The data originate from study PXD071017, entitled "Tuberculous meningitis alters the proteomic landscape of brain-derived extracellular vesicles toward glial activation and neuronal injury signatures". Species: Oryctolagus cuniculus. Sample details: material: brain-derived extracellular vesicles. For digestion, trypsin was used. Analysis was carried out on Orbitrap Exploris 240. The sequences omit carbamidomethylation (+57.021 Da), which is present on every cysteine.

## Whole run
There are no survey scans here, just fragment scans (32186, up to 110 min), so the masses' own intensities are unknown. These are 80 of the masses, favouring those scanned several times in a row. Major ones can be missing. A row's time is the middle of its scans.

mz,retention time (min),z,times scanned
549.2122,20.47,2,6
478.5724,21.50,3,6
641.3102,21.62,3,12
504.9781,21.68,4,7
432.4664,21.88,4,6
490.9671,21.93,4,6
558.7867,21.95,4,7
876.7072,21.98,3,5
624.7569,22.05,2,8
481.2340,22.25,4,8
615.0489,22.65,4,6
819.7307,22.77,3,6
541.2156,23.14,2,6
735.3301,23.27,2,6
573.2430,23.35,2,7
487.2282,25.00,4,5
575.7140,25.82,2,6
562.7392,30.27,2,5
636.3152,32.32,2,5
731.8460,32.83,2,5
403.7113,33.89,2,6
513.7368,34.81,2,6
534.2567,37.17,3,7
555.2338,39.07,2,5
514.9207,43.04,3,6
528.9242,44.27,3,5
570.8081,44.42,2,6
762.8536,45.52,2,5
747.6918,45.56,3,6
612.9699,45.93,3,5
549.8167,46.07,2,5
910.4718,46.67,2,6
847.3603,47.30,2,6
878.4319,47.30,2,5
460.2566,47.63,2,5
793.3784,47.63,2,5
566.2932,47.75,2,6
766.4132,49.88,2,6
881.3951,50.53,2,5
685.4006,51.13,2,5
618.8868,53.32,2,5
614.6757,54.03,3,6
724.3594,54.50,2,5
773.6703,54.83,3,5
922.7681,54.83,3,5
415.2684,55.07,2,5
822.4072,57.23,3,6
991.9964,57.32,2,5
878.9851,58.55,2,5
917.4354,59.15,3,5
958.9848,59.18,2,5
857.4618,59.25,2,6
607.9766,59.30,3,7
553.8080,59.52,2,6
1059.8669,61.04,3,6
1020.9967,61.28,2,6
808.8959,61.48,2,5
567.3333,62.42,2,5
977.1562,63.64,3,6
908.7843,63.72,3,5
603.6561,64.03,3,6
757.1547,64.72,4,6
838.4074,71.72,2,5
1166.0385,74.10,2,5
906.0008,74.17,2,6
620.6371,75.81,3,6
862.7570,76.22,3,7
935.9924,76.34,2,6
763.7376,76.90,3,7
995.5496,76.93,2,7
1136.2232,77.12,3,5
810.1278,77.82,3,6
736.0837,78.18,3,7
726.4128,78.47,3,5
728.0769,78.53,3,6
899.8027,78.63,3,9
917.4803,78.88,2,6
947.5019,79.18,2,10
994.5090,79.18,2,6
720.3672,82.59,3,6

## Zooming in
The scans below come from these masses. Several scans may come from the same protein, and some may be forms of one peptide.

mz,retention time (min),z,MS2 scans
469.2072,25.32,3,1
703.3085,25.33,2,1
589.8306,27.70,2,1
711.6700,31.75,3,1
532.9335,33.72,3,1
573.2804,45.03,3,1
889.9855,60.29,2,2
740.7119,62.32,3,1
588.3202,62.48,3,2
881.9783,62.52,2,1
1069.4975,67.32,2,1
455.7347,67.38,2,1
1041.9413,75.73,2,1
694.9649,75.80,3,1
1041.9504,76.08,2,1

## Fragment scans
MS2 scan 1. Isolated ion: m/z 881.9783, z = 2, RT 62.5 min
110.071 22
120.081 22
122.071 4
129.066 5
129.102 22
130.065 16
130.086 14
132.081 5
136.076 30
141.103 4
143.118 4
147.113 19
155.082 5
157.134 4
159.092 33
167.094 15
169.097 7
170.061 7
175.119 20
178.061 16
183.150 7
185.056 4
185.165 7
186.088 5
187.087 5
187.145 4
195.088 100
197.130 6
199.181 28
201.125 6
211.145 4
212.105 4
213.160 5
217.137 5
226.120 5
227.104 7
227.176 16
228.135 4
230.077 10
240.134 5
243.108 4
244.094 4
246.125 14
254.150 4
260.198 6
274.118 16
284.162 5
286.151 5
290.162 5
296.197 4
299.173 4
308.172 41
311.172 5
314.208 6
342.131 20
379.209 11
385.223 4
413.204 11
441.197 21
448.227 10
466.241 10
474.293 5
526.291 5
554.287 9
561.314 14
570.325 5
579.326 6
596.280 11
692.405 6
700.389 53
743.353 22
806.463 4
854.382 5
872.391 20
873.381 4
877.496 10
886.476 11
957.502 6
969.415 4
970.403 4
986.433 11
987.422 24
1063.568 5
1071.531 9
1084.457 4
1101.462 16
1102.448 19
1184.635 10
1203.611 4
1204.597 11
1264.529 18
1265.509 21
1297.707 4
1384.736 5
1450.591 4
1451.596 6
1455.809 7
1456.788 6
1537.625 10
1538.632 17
Assignments: {"imm(H)": 110.071, "y1-H2O+": 129.102, "y1-NH3+": 130.086, "y1+": 147.113, "imm(W)": 159.092, "a2+": 167.094, "b2+": 195.088, "y2+": 260.198, "b3-H2O+": 290.162, "internal LNA": 299.173, "b3+": 308.172, "internal PED": 342.131, "b4+": 379.209, "internal PEDV": 441.197, "b5-H2O+": 448.227, "b5+": 466.241, "y4+": 474.293, "internal PEDVI": 554.287, "b6-H2O+": 561.314, "b6+": 579.326, "b7+": 692.405, "y6+": 700.389, "b8+": 806.463, "b9+": 877.496, "y7+": 886.476, "y8+": 957.502, "b10+": 1063.568, "y9+": 1071.531, "y10+": 1184.635, "y11+": 1297.707, "y12+": 1384.736, "y13+": 1455.809}
Top hit: GHIASILNAWPEDVIK - very high, 99%
Protein: Malic enzyme (ME1, G1T013)
Probable second peptide in the scan: LISWYDNEFGYSNR, 2+, precursor 882.41. Ions: y1+ 175.119, b2+ 227.176, b3+ 314.208, y5+ 596.280, y6+ 743.353, y7+ 872.391, y8+ 986.433, y9+ 1101.462, y10+ 1264.529

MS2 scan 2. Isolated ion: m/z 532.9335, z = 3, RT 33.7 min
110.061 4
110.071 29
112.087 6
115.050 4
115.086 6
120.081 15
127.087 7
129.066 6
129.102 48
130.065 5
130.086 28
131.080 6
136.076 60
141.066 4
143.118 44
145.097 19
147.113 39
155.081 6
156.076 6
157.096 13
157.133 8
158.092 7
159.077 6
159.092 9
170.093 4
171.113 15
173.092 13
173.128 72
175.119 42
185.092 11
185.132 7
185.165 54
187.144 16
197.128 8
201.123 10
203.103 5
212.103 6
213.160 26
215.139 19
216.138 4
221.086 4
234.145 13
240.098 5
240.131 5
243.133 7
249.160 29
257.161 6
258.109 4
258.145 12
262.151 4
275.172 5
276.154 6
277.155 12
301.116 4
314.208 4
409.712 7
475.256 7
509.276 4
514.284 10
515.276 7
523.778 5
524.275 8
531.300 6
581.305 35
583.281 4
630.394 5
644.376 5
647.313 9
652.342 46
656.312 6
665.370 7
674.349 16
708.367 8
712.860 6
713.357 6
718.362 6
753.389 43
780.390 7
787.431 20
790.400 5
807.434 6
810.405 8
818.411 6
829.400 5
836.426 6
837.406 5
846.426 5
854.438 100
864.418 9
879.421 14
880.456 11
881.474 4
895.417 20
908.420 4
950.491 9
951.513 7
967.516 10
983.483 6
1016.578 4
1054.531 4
Assignments: {"imm(H)": 110.071, "y1-H2O+": 129.102, "y1-NH3+": 130.086, "a2+": 145.097, "y1+": 147.113, "b2-H2O+": 155.081, "b2+": 173.092, "y3++": 203.103, "y2-H2O+": 258.145, "y2+": 276.154, "y10-NH3++": 583.281, "y5+": 647.313, "y11++": 656.312, "y12++": 712.860, "y12++ 13C": 713.357, "y6+": 718.362, "y7-NH3+": 829.400, "y7+": 846.426, "b8+": 879.421, "y8+": 983.483, "y9+": 1054.531}
Top hit: ATLEQAHQALEEEK - very high, 99%
Protein: Guanylate cyclase soluble subunit alpha-1 (GUCY1A1, G1SLU7)
Probable second peptide in the scan: VLTTAGSYVR, 2+, precursor 533.80. Ions: y1+ 175.119, b2+ 213.160, b3+ 314.208, y5+ 581.305, y6+ 652.342, y7+ 753.389, y8+ 854.438, y9+ 967.516

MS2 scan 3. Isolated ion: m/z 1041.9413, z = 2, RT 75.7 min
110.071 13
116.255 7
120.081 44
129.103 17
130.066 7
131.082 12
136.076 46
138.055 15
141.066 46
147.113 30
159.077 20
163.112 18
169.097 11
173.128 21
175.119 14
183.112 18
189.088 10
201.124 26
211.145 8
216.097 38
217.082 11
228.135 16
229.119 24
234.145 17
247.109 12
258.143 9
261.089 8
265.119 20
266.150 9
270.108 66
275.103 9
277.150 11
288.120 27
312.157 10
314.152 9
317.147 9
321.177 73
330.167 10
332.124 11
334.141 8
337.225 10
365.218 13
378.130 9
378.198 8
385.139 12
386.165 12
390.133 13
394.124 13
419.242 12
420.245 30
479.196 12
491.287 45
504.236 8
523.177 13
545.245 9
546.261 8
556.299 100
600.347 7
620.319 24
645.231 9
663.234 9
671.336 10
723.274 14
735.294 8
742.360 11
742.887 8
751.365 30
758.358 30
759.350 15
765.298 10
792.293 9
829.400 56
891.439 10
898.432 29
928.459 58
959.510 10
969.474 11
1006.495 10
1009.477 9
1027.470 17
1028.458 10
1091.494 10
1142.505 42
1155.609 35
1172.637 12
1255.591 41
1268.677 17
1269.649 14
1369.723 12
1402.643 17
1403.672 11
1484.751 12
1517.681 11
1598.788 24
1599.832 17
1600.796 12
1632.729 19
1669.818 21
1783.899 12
Assignments: {"imm(F)": 120.081, "y1-H2O+": 129.103, "a2+": 131.082, "imm(Y)": 136.076, "b2-H2O+": 141.066, "y1+": 147.113, "b2+": 159.077, "y2+": 234.145, "internal AVS": 258.143, "b3-H2O+": 270.108, "b3+": 288.120, "y3+": 321.177, "internal DDF": 378.130, "internal YDD": 394.124, "y4+": 420.245, "internal FMEA": 479.196, "y5+": 491.287, "y6+": 620.319, "b6-H2O+": 663.234, "y7+": 751.365, "y13++": 759.350, "y8+": 898.432, "y9-H2O+": 1009.477, "y9+": 1027.470, "y10+": 1142.505, "y11+": 1255.591, "y12+": 1402.643, "y13+": 1517.681, "y14+": 1632.729}
Top hit: GTEYDDFLDEFMEAVSSK - very high, 99%
Protein: Malic enzyme (ME1, G1T013)

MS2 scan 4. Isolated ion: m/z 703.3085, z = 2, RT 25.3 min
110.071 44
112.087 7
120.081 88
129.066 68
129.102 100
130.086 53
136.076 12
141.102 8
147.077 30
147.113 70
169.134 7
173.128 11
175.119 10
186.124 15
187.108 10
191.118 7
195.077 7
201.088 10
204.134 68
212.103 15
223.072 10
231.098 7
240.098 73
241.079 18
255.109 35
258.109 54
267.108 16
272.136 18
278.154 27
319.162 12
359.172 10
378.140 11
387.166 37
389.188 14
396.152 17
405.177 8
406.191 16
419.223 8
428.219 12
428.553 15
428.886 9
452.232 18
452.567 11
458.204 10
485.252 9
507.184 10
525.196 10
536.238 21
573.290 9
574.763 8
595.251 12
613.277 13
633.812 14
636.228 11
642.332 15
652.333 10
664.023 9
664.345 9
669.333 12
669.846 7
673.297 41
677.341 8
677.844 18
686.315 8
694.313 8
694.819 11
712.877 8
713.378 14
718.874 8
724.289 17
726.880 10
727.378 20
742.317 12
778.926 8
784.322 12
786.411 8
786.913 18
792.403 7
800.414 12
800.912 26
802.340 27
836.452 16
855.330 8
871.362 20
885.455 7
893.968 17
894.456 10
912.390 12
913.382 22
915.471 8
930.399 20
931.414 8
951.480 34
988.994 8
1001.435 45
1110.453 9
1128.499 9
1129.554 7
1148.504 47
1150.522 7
Assignments: {"imm(H)": 110.071, "imm(F)": 120.081, "y1-H2O+": 129.102, "y1-NH3+": 130.086, "y1+": 147.113, "b2-H2O+": 240.098, "b2-NH3+": 241.079, "b2+": 258.109, "internal EH": 267.108, "y2+": 278.154, "internal EHE-H2O": 378.140, "b3-H2O+": 387.166, "y3-H2O+": 389.188, "internal EHE": 396.152, "b3+": 405.177, "b4-H2O+": 458.204, "internal EHEE": 525.196, "y4+": 536.238, "y5+": 673.297, "y6-H2O+": 784.322, "y6+": 802.340, "y7-H2O+": 912.390, "y7+": 930.399, "y8+": 1001.435, "b9-H2O+": 1110.453, "y9+": 1148.504}
Top hit: EQFAQEHEEMK - very high, 99%
Protein: Malic enzyme (ME1, G1T013)

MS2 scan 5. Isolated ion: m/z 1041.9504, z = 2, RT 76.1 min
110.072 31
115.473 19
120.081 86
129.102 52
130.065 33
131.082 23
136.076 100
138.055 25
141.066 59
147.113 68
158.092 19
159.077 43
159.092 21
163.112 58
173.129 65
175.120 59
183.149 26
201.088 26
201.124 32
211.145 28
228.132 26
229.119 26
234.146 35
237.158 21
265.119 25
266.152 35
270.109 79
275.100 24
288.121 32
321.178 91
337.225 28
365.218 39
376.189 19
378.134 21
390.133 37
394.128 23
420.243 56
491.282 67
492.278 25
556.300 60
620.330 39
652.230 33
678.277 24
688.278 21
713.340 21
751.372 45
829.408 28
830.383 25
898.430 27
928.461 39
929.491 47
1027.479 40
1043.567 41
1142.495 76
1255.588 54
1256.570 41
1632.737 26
Same precursor as scan 3 and at about the same time. The peaks in common include scan 3's y5+, y6+, y7+, y8+, y9+, y10+, y11+ and y14+.
Assignments: {"imm(F)": 120.081, "y1-H2O+": 129.102, "a2+": 131.082, "imm(Y)": 136.076, "b2-H2O+": 141.066, "y1+": 147.113, "b2+": 159.077, "internal EA": 201.088, "internal LD-CO": 201.124, "internal LD": 229.119, "y2+": 234.146, "b3-H2O+": 270.109, "b3+": 288.121, "y3+": 321.178, "internal DFL": 376.189, "internal YDD": 394.128, "y4+": 420.243, "y5+": 491.282, "y6+": 620.330, "y7+": 751.372, "y8+": 898.430, "y9+": 1027.479, "y10+": 1142.495, "y11+": 1255.588, "y14+": 1632.737}
Top hit: GTEYDDFLDEFMEAVSSK - very high, 99%
Protein: Malic enzyme (ME1, G1T013)

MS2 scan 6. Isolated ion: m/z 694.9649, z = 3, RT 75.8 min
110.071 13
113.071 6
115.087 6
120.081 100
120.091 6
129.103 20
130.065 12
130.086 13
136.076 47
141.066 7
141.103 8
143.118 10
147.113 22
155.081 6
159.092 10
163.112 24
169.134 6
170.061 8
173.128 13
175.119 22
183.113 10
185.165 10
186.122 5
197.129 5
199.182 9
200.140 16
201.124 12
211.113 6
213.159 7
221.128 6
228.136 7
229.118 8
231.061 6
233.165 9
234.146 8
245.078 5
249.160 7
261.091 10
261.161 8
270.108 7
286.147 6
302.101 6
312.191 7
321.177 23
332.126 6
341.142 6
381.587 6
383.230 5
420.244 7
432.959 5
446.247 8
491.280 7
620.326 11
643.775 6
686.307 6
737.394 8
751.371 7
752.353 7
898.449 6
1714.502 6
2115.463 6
The same neutral mass as scan 3, in a different charge state and at about the same time. The peaks in common include scan 3's y1+, y2+, y3+, y4+, y5+, y6+, y7+ and y8+.
Assignments: {"imm(F)": 120.081, "y1-H2O+": 129.103, "y1-NH3+": 130.086, "imm(Y)": 136.076, "b2-H2O+": 141.066, "y1+": 147.113, "y2+": 234.146, "b3-H2O+": 270.108, "y3+": 321.177, "internal MEA": 332.126, "y4+": 420.244, "y5+": 491.280, "y6+": 620.326, "y7+": 751.371, "y8+": 898.449}
Top hit: GTEYDDFLDEFMEAVSSK - high, 90%
Protein: Malic enzyme (ME1, G1T013)

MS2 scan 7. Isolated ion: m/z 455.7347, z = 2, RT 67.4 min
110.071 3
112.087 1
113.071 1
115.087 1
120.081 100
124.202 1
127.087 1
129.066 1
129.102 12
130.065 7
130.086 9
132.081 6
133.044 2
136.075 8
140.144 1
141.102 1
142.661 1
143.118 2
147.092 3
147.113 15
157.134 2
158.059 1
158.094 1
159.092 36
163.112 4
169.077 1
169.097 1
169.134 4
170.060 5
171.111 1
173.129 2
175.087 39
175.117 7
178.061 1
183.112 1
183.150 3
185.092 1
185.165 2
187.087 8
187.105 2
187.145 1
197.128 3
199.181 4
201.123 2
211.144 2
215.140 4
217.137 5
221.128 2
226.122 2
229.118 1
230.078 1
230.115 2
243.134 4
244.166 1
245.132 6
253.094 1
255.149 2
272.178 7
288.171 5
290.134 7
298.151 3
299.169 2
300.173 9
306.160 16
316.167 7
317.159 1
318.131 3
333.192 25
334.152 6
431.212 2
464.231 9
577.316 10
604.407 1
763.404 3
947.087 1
Assignments: {"imm(R-NH3)": 112.087, "imm(F)": 120.081, "y1-NH3+": 158.094, "imm(W)": 159.092, "y1+": 175.117, "internal LT-CO": 187.145, "internal LT-H2O": 197.128, "internal LT": 215.140, "internal ML-CO": 217.137, "internal ML": 245.132, "a2+": 306.160, "y3-NH3+": 316.167, "y3+": 333.192, "b2+": 334.152, "y5+": 577.316}
Top hit: WFMLTGR - low, 60%
Protein: Sodium voltage-gated channel alpha subunit 2 (SCN2A, A0A5F9CE40), if the peptide is right

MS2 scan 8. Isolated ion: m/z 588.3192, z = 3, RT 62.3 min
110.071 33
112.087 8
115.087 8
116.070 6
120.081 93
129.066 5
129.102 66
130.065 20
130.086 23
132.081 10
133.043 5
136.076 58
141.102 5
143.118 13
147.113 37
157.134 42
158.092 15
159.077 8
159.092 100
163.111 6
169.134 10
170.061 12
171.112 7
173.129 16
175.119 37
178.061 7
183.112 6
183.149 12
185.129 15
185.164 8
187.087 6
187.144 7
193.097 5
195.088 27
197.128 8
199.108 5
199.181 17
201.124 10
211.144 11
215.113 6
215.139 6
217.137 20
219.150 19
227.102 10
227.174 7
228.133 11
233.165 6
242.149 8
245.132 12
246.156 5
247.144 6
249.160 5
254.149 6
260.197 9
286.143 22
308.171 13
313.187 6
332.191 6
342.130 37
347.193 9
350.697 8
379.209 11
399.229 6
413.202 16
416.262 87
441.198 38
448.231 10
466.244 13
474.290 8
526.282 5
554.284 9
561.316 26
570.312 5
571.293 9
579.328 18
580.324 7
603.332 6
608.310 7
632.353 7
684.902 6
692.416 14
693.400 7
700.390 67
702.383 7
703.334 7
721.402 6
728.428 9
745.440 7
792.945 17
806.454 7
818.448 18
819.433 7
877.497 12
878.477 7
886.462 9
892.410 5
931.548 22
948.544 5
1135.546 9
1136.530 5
The same neutral mass as scan 1, at another charge and at about the same time. Shared peaks include scan 1's b7+, b8+, b9+, y1+, y2+, y4+, y6+ and y7+.
Assignments: {"imm(H)": 110.071, "y1-H2O+": 129.102, "y1-NH3+": 130.086, "y1+": 147.113, "imm(W)": 159.092, "b2+": 195.088, "y2+": 260.197, "b3+": 308.171, "internal PED": 342.130, "y6++": 350.697, "b4+": 379.209, "internal PEDV": 441.198, "b5-H2O+": 448.231, "b5+": 466.244, "y4+": 474.290, "internal PEDVI": 554.284, "b6-H2O+": 561.316, "b6+": 579.328, "y5+": 603.332, "b7+": 692.416, "y6+": 700.390, "b8+": 806.454, "b9+": 877.497, "y7+": 886.462}
Top hit: GHIASILNAWPEDVIK - very high, 99%
Protein: Malic enzyme (ME1, G1T013)

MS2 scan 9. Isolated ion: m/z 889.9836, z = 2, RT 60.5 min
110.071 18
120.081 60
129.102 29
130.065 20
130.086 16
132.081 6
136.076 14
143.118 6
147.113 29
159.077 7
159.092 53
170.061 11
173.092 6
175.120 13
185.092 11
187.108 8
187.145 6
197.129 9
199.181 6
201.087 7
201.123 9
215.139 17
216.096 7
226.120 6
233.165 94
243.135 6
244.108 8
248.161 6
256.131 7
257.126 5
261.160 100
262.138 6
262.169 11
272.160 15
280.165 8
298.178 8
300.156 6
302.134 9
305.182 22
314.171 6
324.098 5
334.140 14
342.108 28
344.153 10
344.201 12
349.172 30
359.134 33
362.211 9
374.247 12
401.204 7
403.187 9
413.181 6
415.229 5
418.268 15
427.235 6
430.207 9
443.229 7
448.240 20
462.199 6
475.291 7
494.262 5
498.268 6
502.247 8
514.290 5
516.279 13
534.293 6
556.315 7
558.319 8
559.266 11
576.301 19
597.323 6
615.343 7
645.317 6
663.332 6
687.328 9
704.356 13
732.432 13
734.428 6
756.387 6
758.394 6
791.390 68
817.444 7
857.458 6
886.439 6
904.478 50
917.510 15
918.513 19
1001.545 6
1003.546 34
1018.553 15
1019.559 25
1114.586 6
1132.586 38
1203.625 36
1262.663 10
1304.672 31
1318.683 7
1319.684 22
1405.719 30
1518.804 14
Assignments: {"imm(F)": 120.081, "y1-H2O+": 129.102, "y1-NH3+": 130.086, "y1+": 147.113, "internal TA": 173.092, "internal VS": 187.108, "internal LT-CO": 187.145, "internal LT-H2O": 197.129, "internal AE": 201.087, "internal IS": 201.123, "internal LT": 215.139, "a2+": 233.165, "internal QQ": 257.126, "b2+": 261.160, "y2+": 262.138, "internal AEV": 300.156, "internal TAE": 302.134, "y3+": 349.172, "internal FLT": 362.211, "b3+": 374.247, "internal TAEV": 401.204, "y4+": 448.240, "b4+": 475.291, "y5-NH3+": 559.266, "y5+": 576.301, "y6-NH3+": 687.328, "y6+": 704.356, "y7+": 791.390, "y8+": 904.478, "y9+": 1003.546, "y10-H2O+": 1114.586, "y10+": 1132.586, "y11+": 1203.625, "y12+": 1304.672, "y13+": 1405.719, "y14+": 1518.804}
Top hit: IFLTTAEVISQQVSDK - very high, 99%
Protein: Malic enzyme (ME1, G1T013)
Probable second peptide in the scan: WGDVGGWTGQGGSILGTK, 2+, precursor 888.44. Ions: b2+ 244.108, y2+ 248.161, y3+ 305.182, b3+ 359.134, y4+ 418.268, y10+ 917.510, y11+ 1018.553, y14+ 1318.683

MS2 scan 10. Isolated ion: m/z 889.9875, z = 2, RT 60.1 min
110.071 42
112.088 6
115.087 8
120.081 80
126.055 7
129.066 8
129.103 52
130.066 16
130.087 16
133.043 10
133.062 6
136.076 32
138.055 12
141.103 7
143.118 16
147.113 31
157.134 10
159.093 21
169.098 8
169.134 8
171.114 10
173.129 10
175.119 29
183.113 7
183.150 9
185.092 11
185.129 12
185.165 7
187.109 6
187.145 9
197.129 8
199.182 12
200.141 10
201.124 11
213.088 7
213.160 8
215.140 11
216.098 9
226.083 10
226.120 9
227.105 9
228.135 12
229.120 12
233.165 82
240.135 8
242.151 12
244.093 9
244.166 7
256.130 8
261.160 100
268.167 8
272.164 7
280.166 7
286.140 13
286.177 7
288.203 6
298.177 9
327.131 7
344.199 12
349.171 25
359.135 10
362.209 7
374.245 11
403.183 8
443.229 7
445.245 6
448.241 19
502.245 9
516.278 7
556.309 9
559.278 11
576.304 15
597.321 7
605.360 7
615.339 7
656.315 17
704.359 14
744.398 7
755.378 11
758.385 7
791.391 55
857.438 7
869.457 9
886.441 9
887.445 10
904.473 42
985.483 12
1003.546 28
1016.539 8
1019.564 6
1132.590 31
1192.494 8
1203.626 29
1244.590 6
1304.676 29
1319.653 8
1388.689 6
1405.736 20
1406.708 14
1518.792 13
The same precursor as scan 9 and at about the same time. Shared peaks include scan 9's y7+, y8+, y9+, y10+, y11+, y12+, y13+ and y14+.
Assignments: {"imm(F)": 120.081, "y1-H2O+": 129.103, "y1-NH3+": 130.087, "y1+": 147.113, "internal VS-H2O": 169.098, "internal IS-CO": 173.129, "internal IS-H2O": 183.113, "internal VI-CO": 185.165, "internal VS": 187.109, "internal LT-CO": 187.145, "internal LT-H2O": 197.129, "internal QV-CO": 200.141, "internal IS": 201.124, "internal VI": 213.160, "internal LT": 215.140, "internal SQ": 216.098, "internal QV": 228.135, "internal EV": 229.120, "a2+": 233.165, "b2+": 261.160, "internal FLT-H2O": 344.199, "y3+": 349.171, "internal FLT": 362.209, "b3+": 374.245, "internal TTAE": 403.183, "internal SQQV": 443.229, "y4+": 448.241, "y5-NH3+": 559.278, "y5+": 576.304, "y6+": 704.359, "y7+": 791.391, "y8-NH3+": 887.445, "y8+": 904.473, "y9+": 1003.546, "y10+": 1132.590, "y11+": 1203.626, "y12+": 1304.676, "y13-NH3+": 1388.689, "y13+": 1405.736, "y14+": 1518.792}
Top hit: IFLTTAEVISQQVSDK - high, 90%
Protein: Malic enzyme (ME1, G1T013)

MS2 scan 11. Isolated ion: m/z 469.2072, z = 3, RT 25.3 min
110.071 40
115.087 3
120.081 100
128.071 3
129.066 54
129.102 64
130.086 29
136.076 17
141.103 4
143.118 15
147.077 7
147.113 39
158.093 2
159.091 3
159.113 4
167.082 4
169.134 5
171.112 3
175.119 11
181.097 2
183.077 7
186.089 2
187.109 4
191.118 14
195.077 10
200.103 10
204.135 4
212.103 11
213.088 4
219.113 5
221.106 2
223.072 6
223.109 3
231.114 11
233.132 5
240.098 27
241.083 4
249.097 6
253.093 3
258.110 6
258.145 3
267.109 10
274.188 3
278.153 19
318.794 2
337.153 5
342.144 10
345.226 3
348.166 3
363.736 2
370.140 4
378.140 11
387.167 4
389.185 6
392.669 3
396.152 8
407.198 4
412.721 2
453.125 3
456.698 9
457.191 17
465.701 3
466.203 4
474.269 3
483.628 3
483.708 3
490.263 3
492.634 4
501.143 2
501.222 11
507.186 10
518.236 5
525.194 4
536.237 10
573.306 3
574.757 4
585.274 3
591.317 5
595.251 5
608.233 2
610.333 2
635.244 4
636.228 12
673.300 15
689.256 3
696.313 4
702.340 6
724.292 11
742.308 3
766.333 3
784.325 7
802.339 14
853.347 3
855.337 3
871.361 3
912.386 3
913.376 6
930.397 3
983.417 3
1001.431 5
The same neutral mass as scan 4, in a different charge state and at about the same time. The peaks in common include scan 4's b2+, y1+, y2+, y4+, y5+, y6+, y7+ and y8+.
Assignments: {"imm(H)": 110.071, "imm(F)": 120.081, "y1-H2O+": 129.102, "y1-NH3+": 130.086, "y1+": 147.113, "internal FA-CO": 191.118, "internal AQ": 200.103, "internal FA": 219.113, "b2-H2O+": 240.098, "b2-NH3+": 241.083, "internal EH-H2O": 249.097, "b2+": 258.110, "internal EH": 267.109, "y2+": 278.153, "y5++": 337.153, "internal EHE-H2O": 378.140, "b3-H2O+": 387.167, "y3-H2O+": 389.185, "y6-H2O++": 392.669, "internal EHE": 396.152, "y3+": 407.198, "y7-H2O++": 456.698, "y7-NH3++": 457.191, "y7++": 465.701, "internal AQEH": 466.203, "y8++": 501.222, "y4-H2O+": 518.236, "internal EHEE": 525.194, "y4+": 536.237, "y9++": 574.757, "y5+": 673.300, "y6-H2O+": 784.325, "y6+": 802.339, "b7-NH3+": 853.347, "y7-H2O+": 912.386, "y7-NH3+": 913.376, "y7+": 930.397, "y8-H2O+": 983.417, "y8+": 1001.431}
Top hit: EQFAQEHEEMK - very high, 99%
Protein: Malic enzyme (ME1, G1T013)

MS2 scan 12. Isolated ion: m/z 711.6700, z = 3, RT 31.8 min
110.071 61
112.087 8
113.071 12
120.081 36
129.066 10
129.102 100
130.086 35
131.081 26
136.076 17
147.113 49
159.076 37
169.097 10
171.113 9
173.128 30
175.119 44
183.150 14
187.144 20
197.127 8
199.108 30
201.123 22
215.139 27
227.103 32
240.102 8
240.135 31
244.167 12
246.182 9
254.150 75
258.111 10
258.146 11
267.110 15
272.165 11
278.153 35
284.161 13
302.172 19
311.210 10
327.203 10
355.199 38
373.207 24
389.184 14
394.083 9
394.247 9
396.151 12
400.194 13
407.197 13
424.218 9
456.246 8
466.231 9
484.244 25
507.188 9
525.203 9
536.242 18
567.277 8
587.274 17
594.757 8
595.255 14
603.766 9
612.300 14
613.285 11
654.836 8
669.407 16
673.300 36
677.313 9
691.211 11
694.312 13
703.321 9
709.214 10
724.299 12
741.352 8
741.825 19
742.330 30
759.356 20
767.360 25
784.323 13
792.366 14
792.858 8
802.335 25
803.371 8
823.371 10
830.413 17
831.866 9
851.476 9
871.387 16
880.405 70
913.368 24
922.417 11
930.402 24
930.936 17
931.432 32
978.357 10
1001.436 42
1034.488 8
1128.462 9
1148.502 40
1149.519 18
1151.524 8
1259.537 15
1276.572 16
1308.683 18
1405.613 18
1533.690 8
Assignments: {"imm(H)": 110.071, "imm(F)": 120.081, "y1-H2O+": 129.102, "y1-NH3+": 130.086, "a2+": 131.081, "y1+": 147.113, "b2+": 159.076, "internal TP-CO": 171.113, "internal SL-CO": 173.128, "internal LT-CO": 187.144, "internal LT-H2O": 197.127, "internal TP": 199.108, "internal SL": 201.123, "internal LT": 215.139, "internal PE": 227.103, "internal EK-H2O": 240.135, "a3+": 244.167, "b3-H2O+": 254.150, "internal EQ": 258.111, "internal EK": 258.146, "internal EH": 267.110, "b3+": 272.165, "y2+": 278.153, "internal SLT-H2O": 284.161, "internal SLT": 302.172, "b4-H2O+": 355.199, "b4+": 373.207, "y3-H2O+": 389.184, "internal EHE": 396.151, "y3+": 407.197, "internal TPEK": 456.246, "b9-NH3++": 484.244, "y4+": 536.242, "internal PEKEQ": 612.300, "y5+": 673.300, "y11-H2O++": 694.312, "y12++": 767.360, "y6-H2O+": 784.323, "y6+": 802.335, "y13-NH3++": 823.371, "y13++": 831.866, "y14-H2O++": 871.387, "y14++": 880.405, "y7-NH3+": 913.368, "y15-NH3++": 922.417, "y7+": 930.402, "y15++": 930.936, "y15++ 13C": 931.432, "y8+": 1001.436, "y9+": 1148.502, "y10-NH3+": 1259.537, "y10+": 1276.572, "y11+": 1405.613, "y12+": 1533.690}
Top hit: ASLTPEKEQFAQEHEEMK as its M+1 isotope - very high, 99%
Protein: Malic enzyme (ME1, G1T013)

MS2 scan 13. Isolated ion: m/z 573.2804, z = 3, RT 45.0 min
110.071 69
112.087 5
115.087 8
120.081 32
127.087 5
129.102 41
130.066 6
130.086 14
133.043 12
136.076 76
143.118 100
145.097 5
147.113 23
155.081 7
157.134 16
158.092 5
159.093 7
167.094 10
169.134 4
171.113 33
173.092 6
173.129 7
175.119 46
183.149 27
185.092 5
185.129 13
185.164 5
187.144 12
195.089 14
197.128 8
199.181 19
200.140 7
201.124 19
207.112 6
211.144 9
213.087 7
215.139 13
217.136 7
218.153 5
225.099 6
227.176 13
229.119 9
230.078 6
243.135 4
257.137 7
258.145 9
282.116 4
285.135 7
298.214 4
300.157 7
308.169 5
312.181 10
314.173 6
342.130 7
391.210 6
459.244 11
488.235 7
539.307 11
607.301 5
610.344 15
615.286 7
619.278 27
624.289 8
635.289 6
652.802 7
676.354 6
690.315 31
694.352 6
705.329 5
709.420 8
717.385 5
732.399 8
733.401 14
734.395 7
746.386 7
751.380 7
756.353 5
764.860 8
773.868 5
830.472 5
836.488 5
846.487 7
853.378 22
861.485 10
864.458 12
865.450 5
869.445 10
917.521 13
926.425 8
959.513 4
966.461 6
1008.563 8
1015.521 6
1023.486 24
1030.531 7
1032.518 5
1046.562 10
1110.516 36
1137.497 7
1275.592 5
Assignments: {"imm(H)": 110.071, "imm(R-NH3)": 112.087, "imm(C(cam))": 133.043, "imm(Y)": 136.076, "y1-NH3+": 158.092, "y1+": 175.119, "a2+": 201.124, "b2+": 229.119, "y2+": 312.181, "y5+": 539.307, "y6+": 610.344, "y7+": 709.420, "y8+": 869.445, "y9+": 1032.518, "y12+": 1275.592}
Top hit: VETIGDAYCVAGGLHR - high, 95%
Protein: Guanylate cyclase soluble subunit alpha-1 (GUCY1A1, G1SLU7)
Probable second peptide in the scan: GLELGHSGLYACFHR, 3+, precursor 572.95. Ions: b2+ 171.113, b3+ 300.157, y4+ 619.278, y5+ 690.315, b7+ 694.352, b8+ 751.380, y6+ 853.378, b9+ 864.458, y7+ 966.461, y8+ 1023.486, y9+ 1110.516

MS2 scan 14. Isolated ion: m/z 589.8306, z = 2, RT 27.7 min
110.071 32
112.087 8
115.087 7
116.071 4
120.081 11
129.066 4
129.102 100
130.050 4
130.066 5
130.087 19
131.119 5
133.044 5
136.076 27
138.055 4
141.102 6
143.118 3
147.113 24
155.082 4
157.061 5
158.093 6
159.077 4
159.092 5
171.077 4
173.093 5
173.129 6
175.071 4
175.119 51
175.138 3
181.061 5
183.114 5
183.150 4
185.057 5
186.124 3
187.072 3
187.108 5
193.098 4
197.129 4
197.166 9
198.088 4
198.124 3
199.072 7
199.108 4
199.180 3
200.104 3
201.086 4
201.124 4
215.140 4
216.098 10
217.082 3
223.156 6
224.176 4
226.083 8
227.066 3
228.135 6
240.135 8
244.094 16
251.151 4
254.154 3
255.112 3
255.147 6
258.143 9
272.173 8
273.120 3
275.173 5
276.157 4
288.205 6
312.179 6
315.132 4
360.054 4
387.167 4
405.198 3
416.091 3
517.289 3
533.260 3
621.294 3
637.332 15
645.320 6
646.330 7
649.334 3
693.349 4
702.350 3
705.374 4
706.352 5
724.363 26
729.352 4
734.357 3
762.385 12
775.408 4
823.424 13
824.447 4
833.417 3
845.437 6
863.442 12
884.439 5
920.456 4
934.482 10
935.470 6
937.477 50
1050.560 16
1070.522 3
Assignments: {"imm(R-NH3)": 112.087, "imm(Y)": 136.076, "y1-NH3+": 158.093, "y1+": 175.119, "b2-H2O+": 224.176, "y5+": 637.332, "y6-H2O+": 706.352, "y6+": 724.363, "b8-NH3+": 824.447, "y8-NH3+": 920.456, "y8+": 937.477, "y9+": 1050.560}
Top hit: KINVSPTTYR - very high, 99%
Protein: Guanylate cyclase soluble subunit alpha-1 (GUCY1A1, G1SLU7)

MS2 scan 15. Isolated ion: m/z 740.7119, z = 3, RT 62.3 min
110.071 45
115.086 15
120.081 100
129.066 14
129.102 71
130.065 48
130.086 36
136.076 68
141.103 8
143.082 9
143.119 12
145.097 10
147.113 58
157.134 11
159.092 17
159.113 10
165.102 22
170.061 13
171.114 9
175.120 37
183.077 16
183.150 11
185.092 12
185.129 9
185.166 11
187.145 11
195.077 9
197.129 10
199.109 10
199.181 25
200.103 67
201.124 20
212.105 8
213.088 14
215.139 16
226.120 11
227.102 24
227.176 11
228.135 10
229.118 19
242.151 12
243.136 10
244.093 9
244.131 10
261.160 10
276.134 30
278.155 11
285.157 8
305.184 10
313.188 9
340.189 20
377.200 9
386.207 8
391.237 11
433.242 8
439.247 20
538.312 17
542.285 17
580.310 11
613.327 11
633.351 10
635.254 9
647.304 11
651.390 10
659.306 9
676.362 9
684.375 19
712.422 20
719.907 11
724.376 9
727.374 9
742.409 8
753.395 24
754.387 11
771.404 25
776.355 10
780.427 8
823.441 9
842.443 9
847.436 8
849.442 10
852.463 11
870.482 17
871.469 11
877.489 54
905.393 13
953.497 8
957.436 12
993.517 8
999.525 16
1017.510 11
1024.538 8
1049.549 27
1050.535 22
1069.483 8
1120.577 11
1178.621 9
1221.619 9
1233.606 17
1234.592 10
Assignments: {"imm(F)": 120.081, "y1-H2O+": 129.102, "y1-NH3+": 130.086, "y1+": 147.113, "b2-H2O+": 226.120, "b2-NH3+": 227.102, "internal AGD": 244.093, "b2+": 244.131, "y2+": 278.155, "internal QLA": 313.188, "internal PEL": 340.189, "b8-H2O++": 377.200, "b8++": 386.207, "y3+": 391.237, "y7++": 439.247, "y4+": 538.312, "b5+": 542.285, "b6+": 613.327, "y5+": 651.390, "b7+": 684.375, "b8-H2O+": 753.395, "b8-NH3+": 754.387, "b8+": 771.404, "b16-H2O++": 776.355, "y6+": 780.427, "b9-H2O+": 852.463, "b9+": 870.482, "y7+": 877.489, "b10+": 999.525, "y9+": 1049.549, "y10+": 1120.577, "y11+": 1221.619}
Top hit: KN[Deamidated]GQLAASVETAGDPELFLMK - high, 95%
Protein: Fascin-like domain-containing protein (A0A5F9CH62)

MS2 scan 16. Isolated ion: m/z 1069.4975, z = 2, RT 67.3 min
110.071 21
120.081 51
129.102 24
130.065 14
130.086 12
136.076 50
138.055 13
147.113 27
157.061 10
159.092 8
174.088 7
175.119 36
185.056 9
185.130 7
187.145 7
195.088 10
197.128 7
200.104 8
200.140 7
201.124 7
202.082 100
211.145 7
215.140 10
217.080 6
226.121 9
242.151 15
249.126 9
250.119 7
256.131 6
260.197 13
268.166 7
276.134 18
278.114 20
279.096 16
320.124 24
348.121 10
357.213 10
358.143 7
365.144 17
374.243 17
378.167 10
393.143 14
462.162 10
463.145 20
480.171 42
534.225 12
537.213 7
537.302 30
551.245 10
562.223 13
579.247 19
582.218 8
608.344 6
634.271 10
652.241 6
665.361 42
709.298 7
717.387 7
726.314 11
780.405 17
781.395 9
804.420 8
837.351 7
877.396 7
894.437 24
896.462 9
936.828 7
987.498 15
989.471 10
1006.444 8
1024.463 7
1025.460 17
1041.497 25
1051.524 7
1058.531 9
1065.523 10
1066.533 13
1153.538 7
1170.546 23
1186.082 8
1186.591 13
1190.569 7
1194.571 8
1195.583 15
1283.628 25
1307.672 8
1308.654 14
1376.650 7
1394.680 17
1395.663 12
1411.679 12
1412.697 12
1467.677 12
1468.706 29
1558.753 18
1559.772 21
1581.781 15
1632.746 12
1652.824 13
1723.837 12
Assignments: {"imm(F)": 120.081, "y1-H2O+": 129.102, "y1-NH3+": 130.086, "imm(Y)": 136.076, "y1+": 147.113, "a2+": 174.088, "b2-NH3+": 185.056, "b2+": 202.082, "internal QL": 242.151, "internal NY-CO": 250.119, "y2+": 260.197, "internal FQ": 276.134, "internal NY": 278.114, "internal YD": 279.096, "b3-NH3+": 348.121, "y3-NH3+": 357.213, "b3+": 365.144, "y3+": 374.243, "internal YDV": 378.167, "internal NYD": 393.143, "b4-H2O+": 462.162, "b4-NH3+": 463.145, "b4+": 480.171, "y4+": 537.302, "a5+": 551.245, "b5-NH3+": 562.223, "b5+": 579.247, "y5+": 608.344, "y6+": 665.361, "b6+": 726.314, "b7-NH3+": 837.351, "y8-NH3+": 877.396, "y8+": 894.437, "y9-NH3+": 1024.463, "y9-NH3+ 13C": 1025.460, "y9+": 1041.497, "y10-NH3+": 1153.538, "y10+": 1170.546, "y11+": 1283.628, "y12-NH3+": 1394.680, "y12+": 1411.679, "y13+": 1558.753}
Top hit: SNYDVFQLEFNDGAYNIK as its M+1 isotope - very high, 99%
Protein: Fascin-like domain-containing protein (A0A5F9CH62)

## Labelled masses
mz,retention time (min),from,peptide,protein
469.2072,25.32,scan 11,EQFAQEHEEMK,ME1
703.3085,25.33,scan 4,EQFAQEHEEMK,ME1
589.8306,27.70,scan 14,KINVSPTTYR,GUCY1A1
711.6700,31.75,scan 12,ASLTPEKEQFAQEHEEMK as its M+1 isotope,ME1
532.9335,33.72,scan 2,ATLEQAHQALEEEK,GUCY1A1
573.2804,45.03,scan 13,VETIGDAYCVAGGLHR,GUCY1A1
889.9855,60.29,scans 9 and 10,IFLTTAEVISQQVSDK,ME1
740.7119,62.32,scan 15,KN[Deamidated]GQLAASVETAGDPELFLMK,Fascin-like domain-containing protein (A0A5F9CH62)
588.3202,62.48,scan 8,GHIASILNAWPEDVIK,ME1
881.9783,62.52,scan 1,GHIASILNAWPEDVIK,ME1
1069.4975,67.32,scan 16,SNYDVFQLEFNDGAYNIK as its M+1 isotope,Fascin-like domain-containing protein (A0A5F9CH62)
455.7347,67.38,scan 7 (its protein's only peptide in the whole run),WFMLTGR (uncertain),"SCN2A, if the peptide is right (rests on one peptide)"
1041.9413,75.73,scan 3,GTEYDDFLDEFMEAVSSK,ME1
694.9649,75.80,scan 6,GTEYDDFLDEFMEAVSSK,ME1
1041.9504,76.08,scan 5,GTEYDDFLDEFMEAVSSK,ME1

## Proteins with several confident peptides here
- Scans 1, 3, 4, 5, 6, 8, 9, 10, 11 and 12: 5 peptides of Malic enzyme (ME1, G1T013). These scans cover residues 131-146, 218-235, 345-362 and 477-492 of its 572 residues.
- Scans 2, 13 and 14: 3 peptides of Guanylate cyclase soluble subunit alpha-1 (GUCY1A1, G1SLU7). These scans cover residues 176-189, 267-282 and 357-366 of its 432 residues.
- Scans 15 and 16: 2 peptides of Fascin-like domain-containing protein (A0A5F9CH62). These scans cover residues 196-216 and 246-263 of its 330 residues.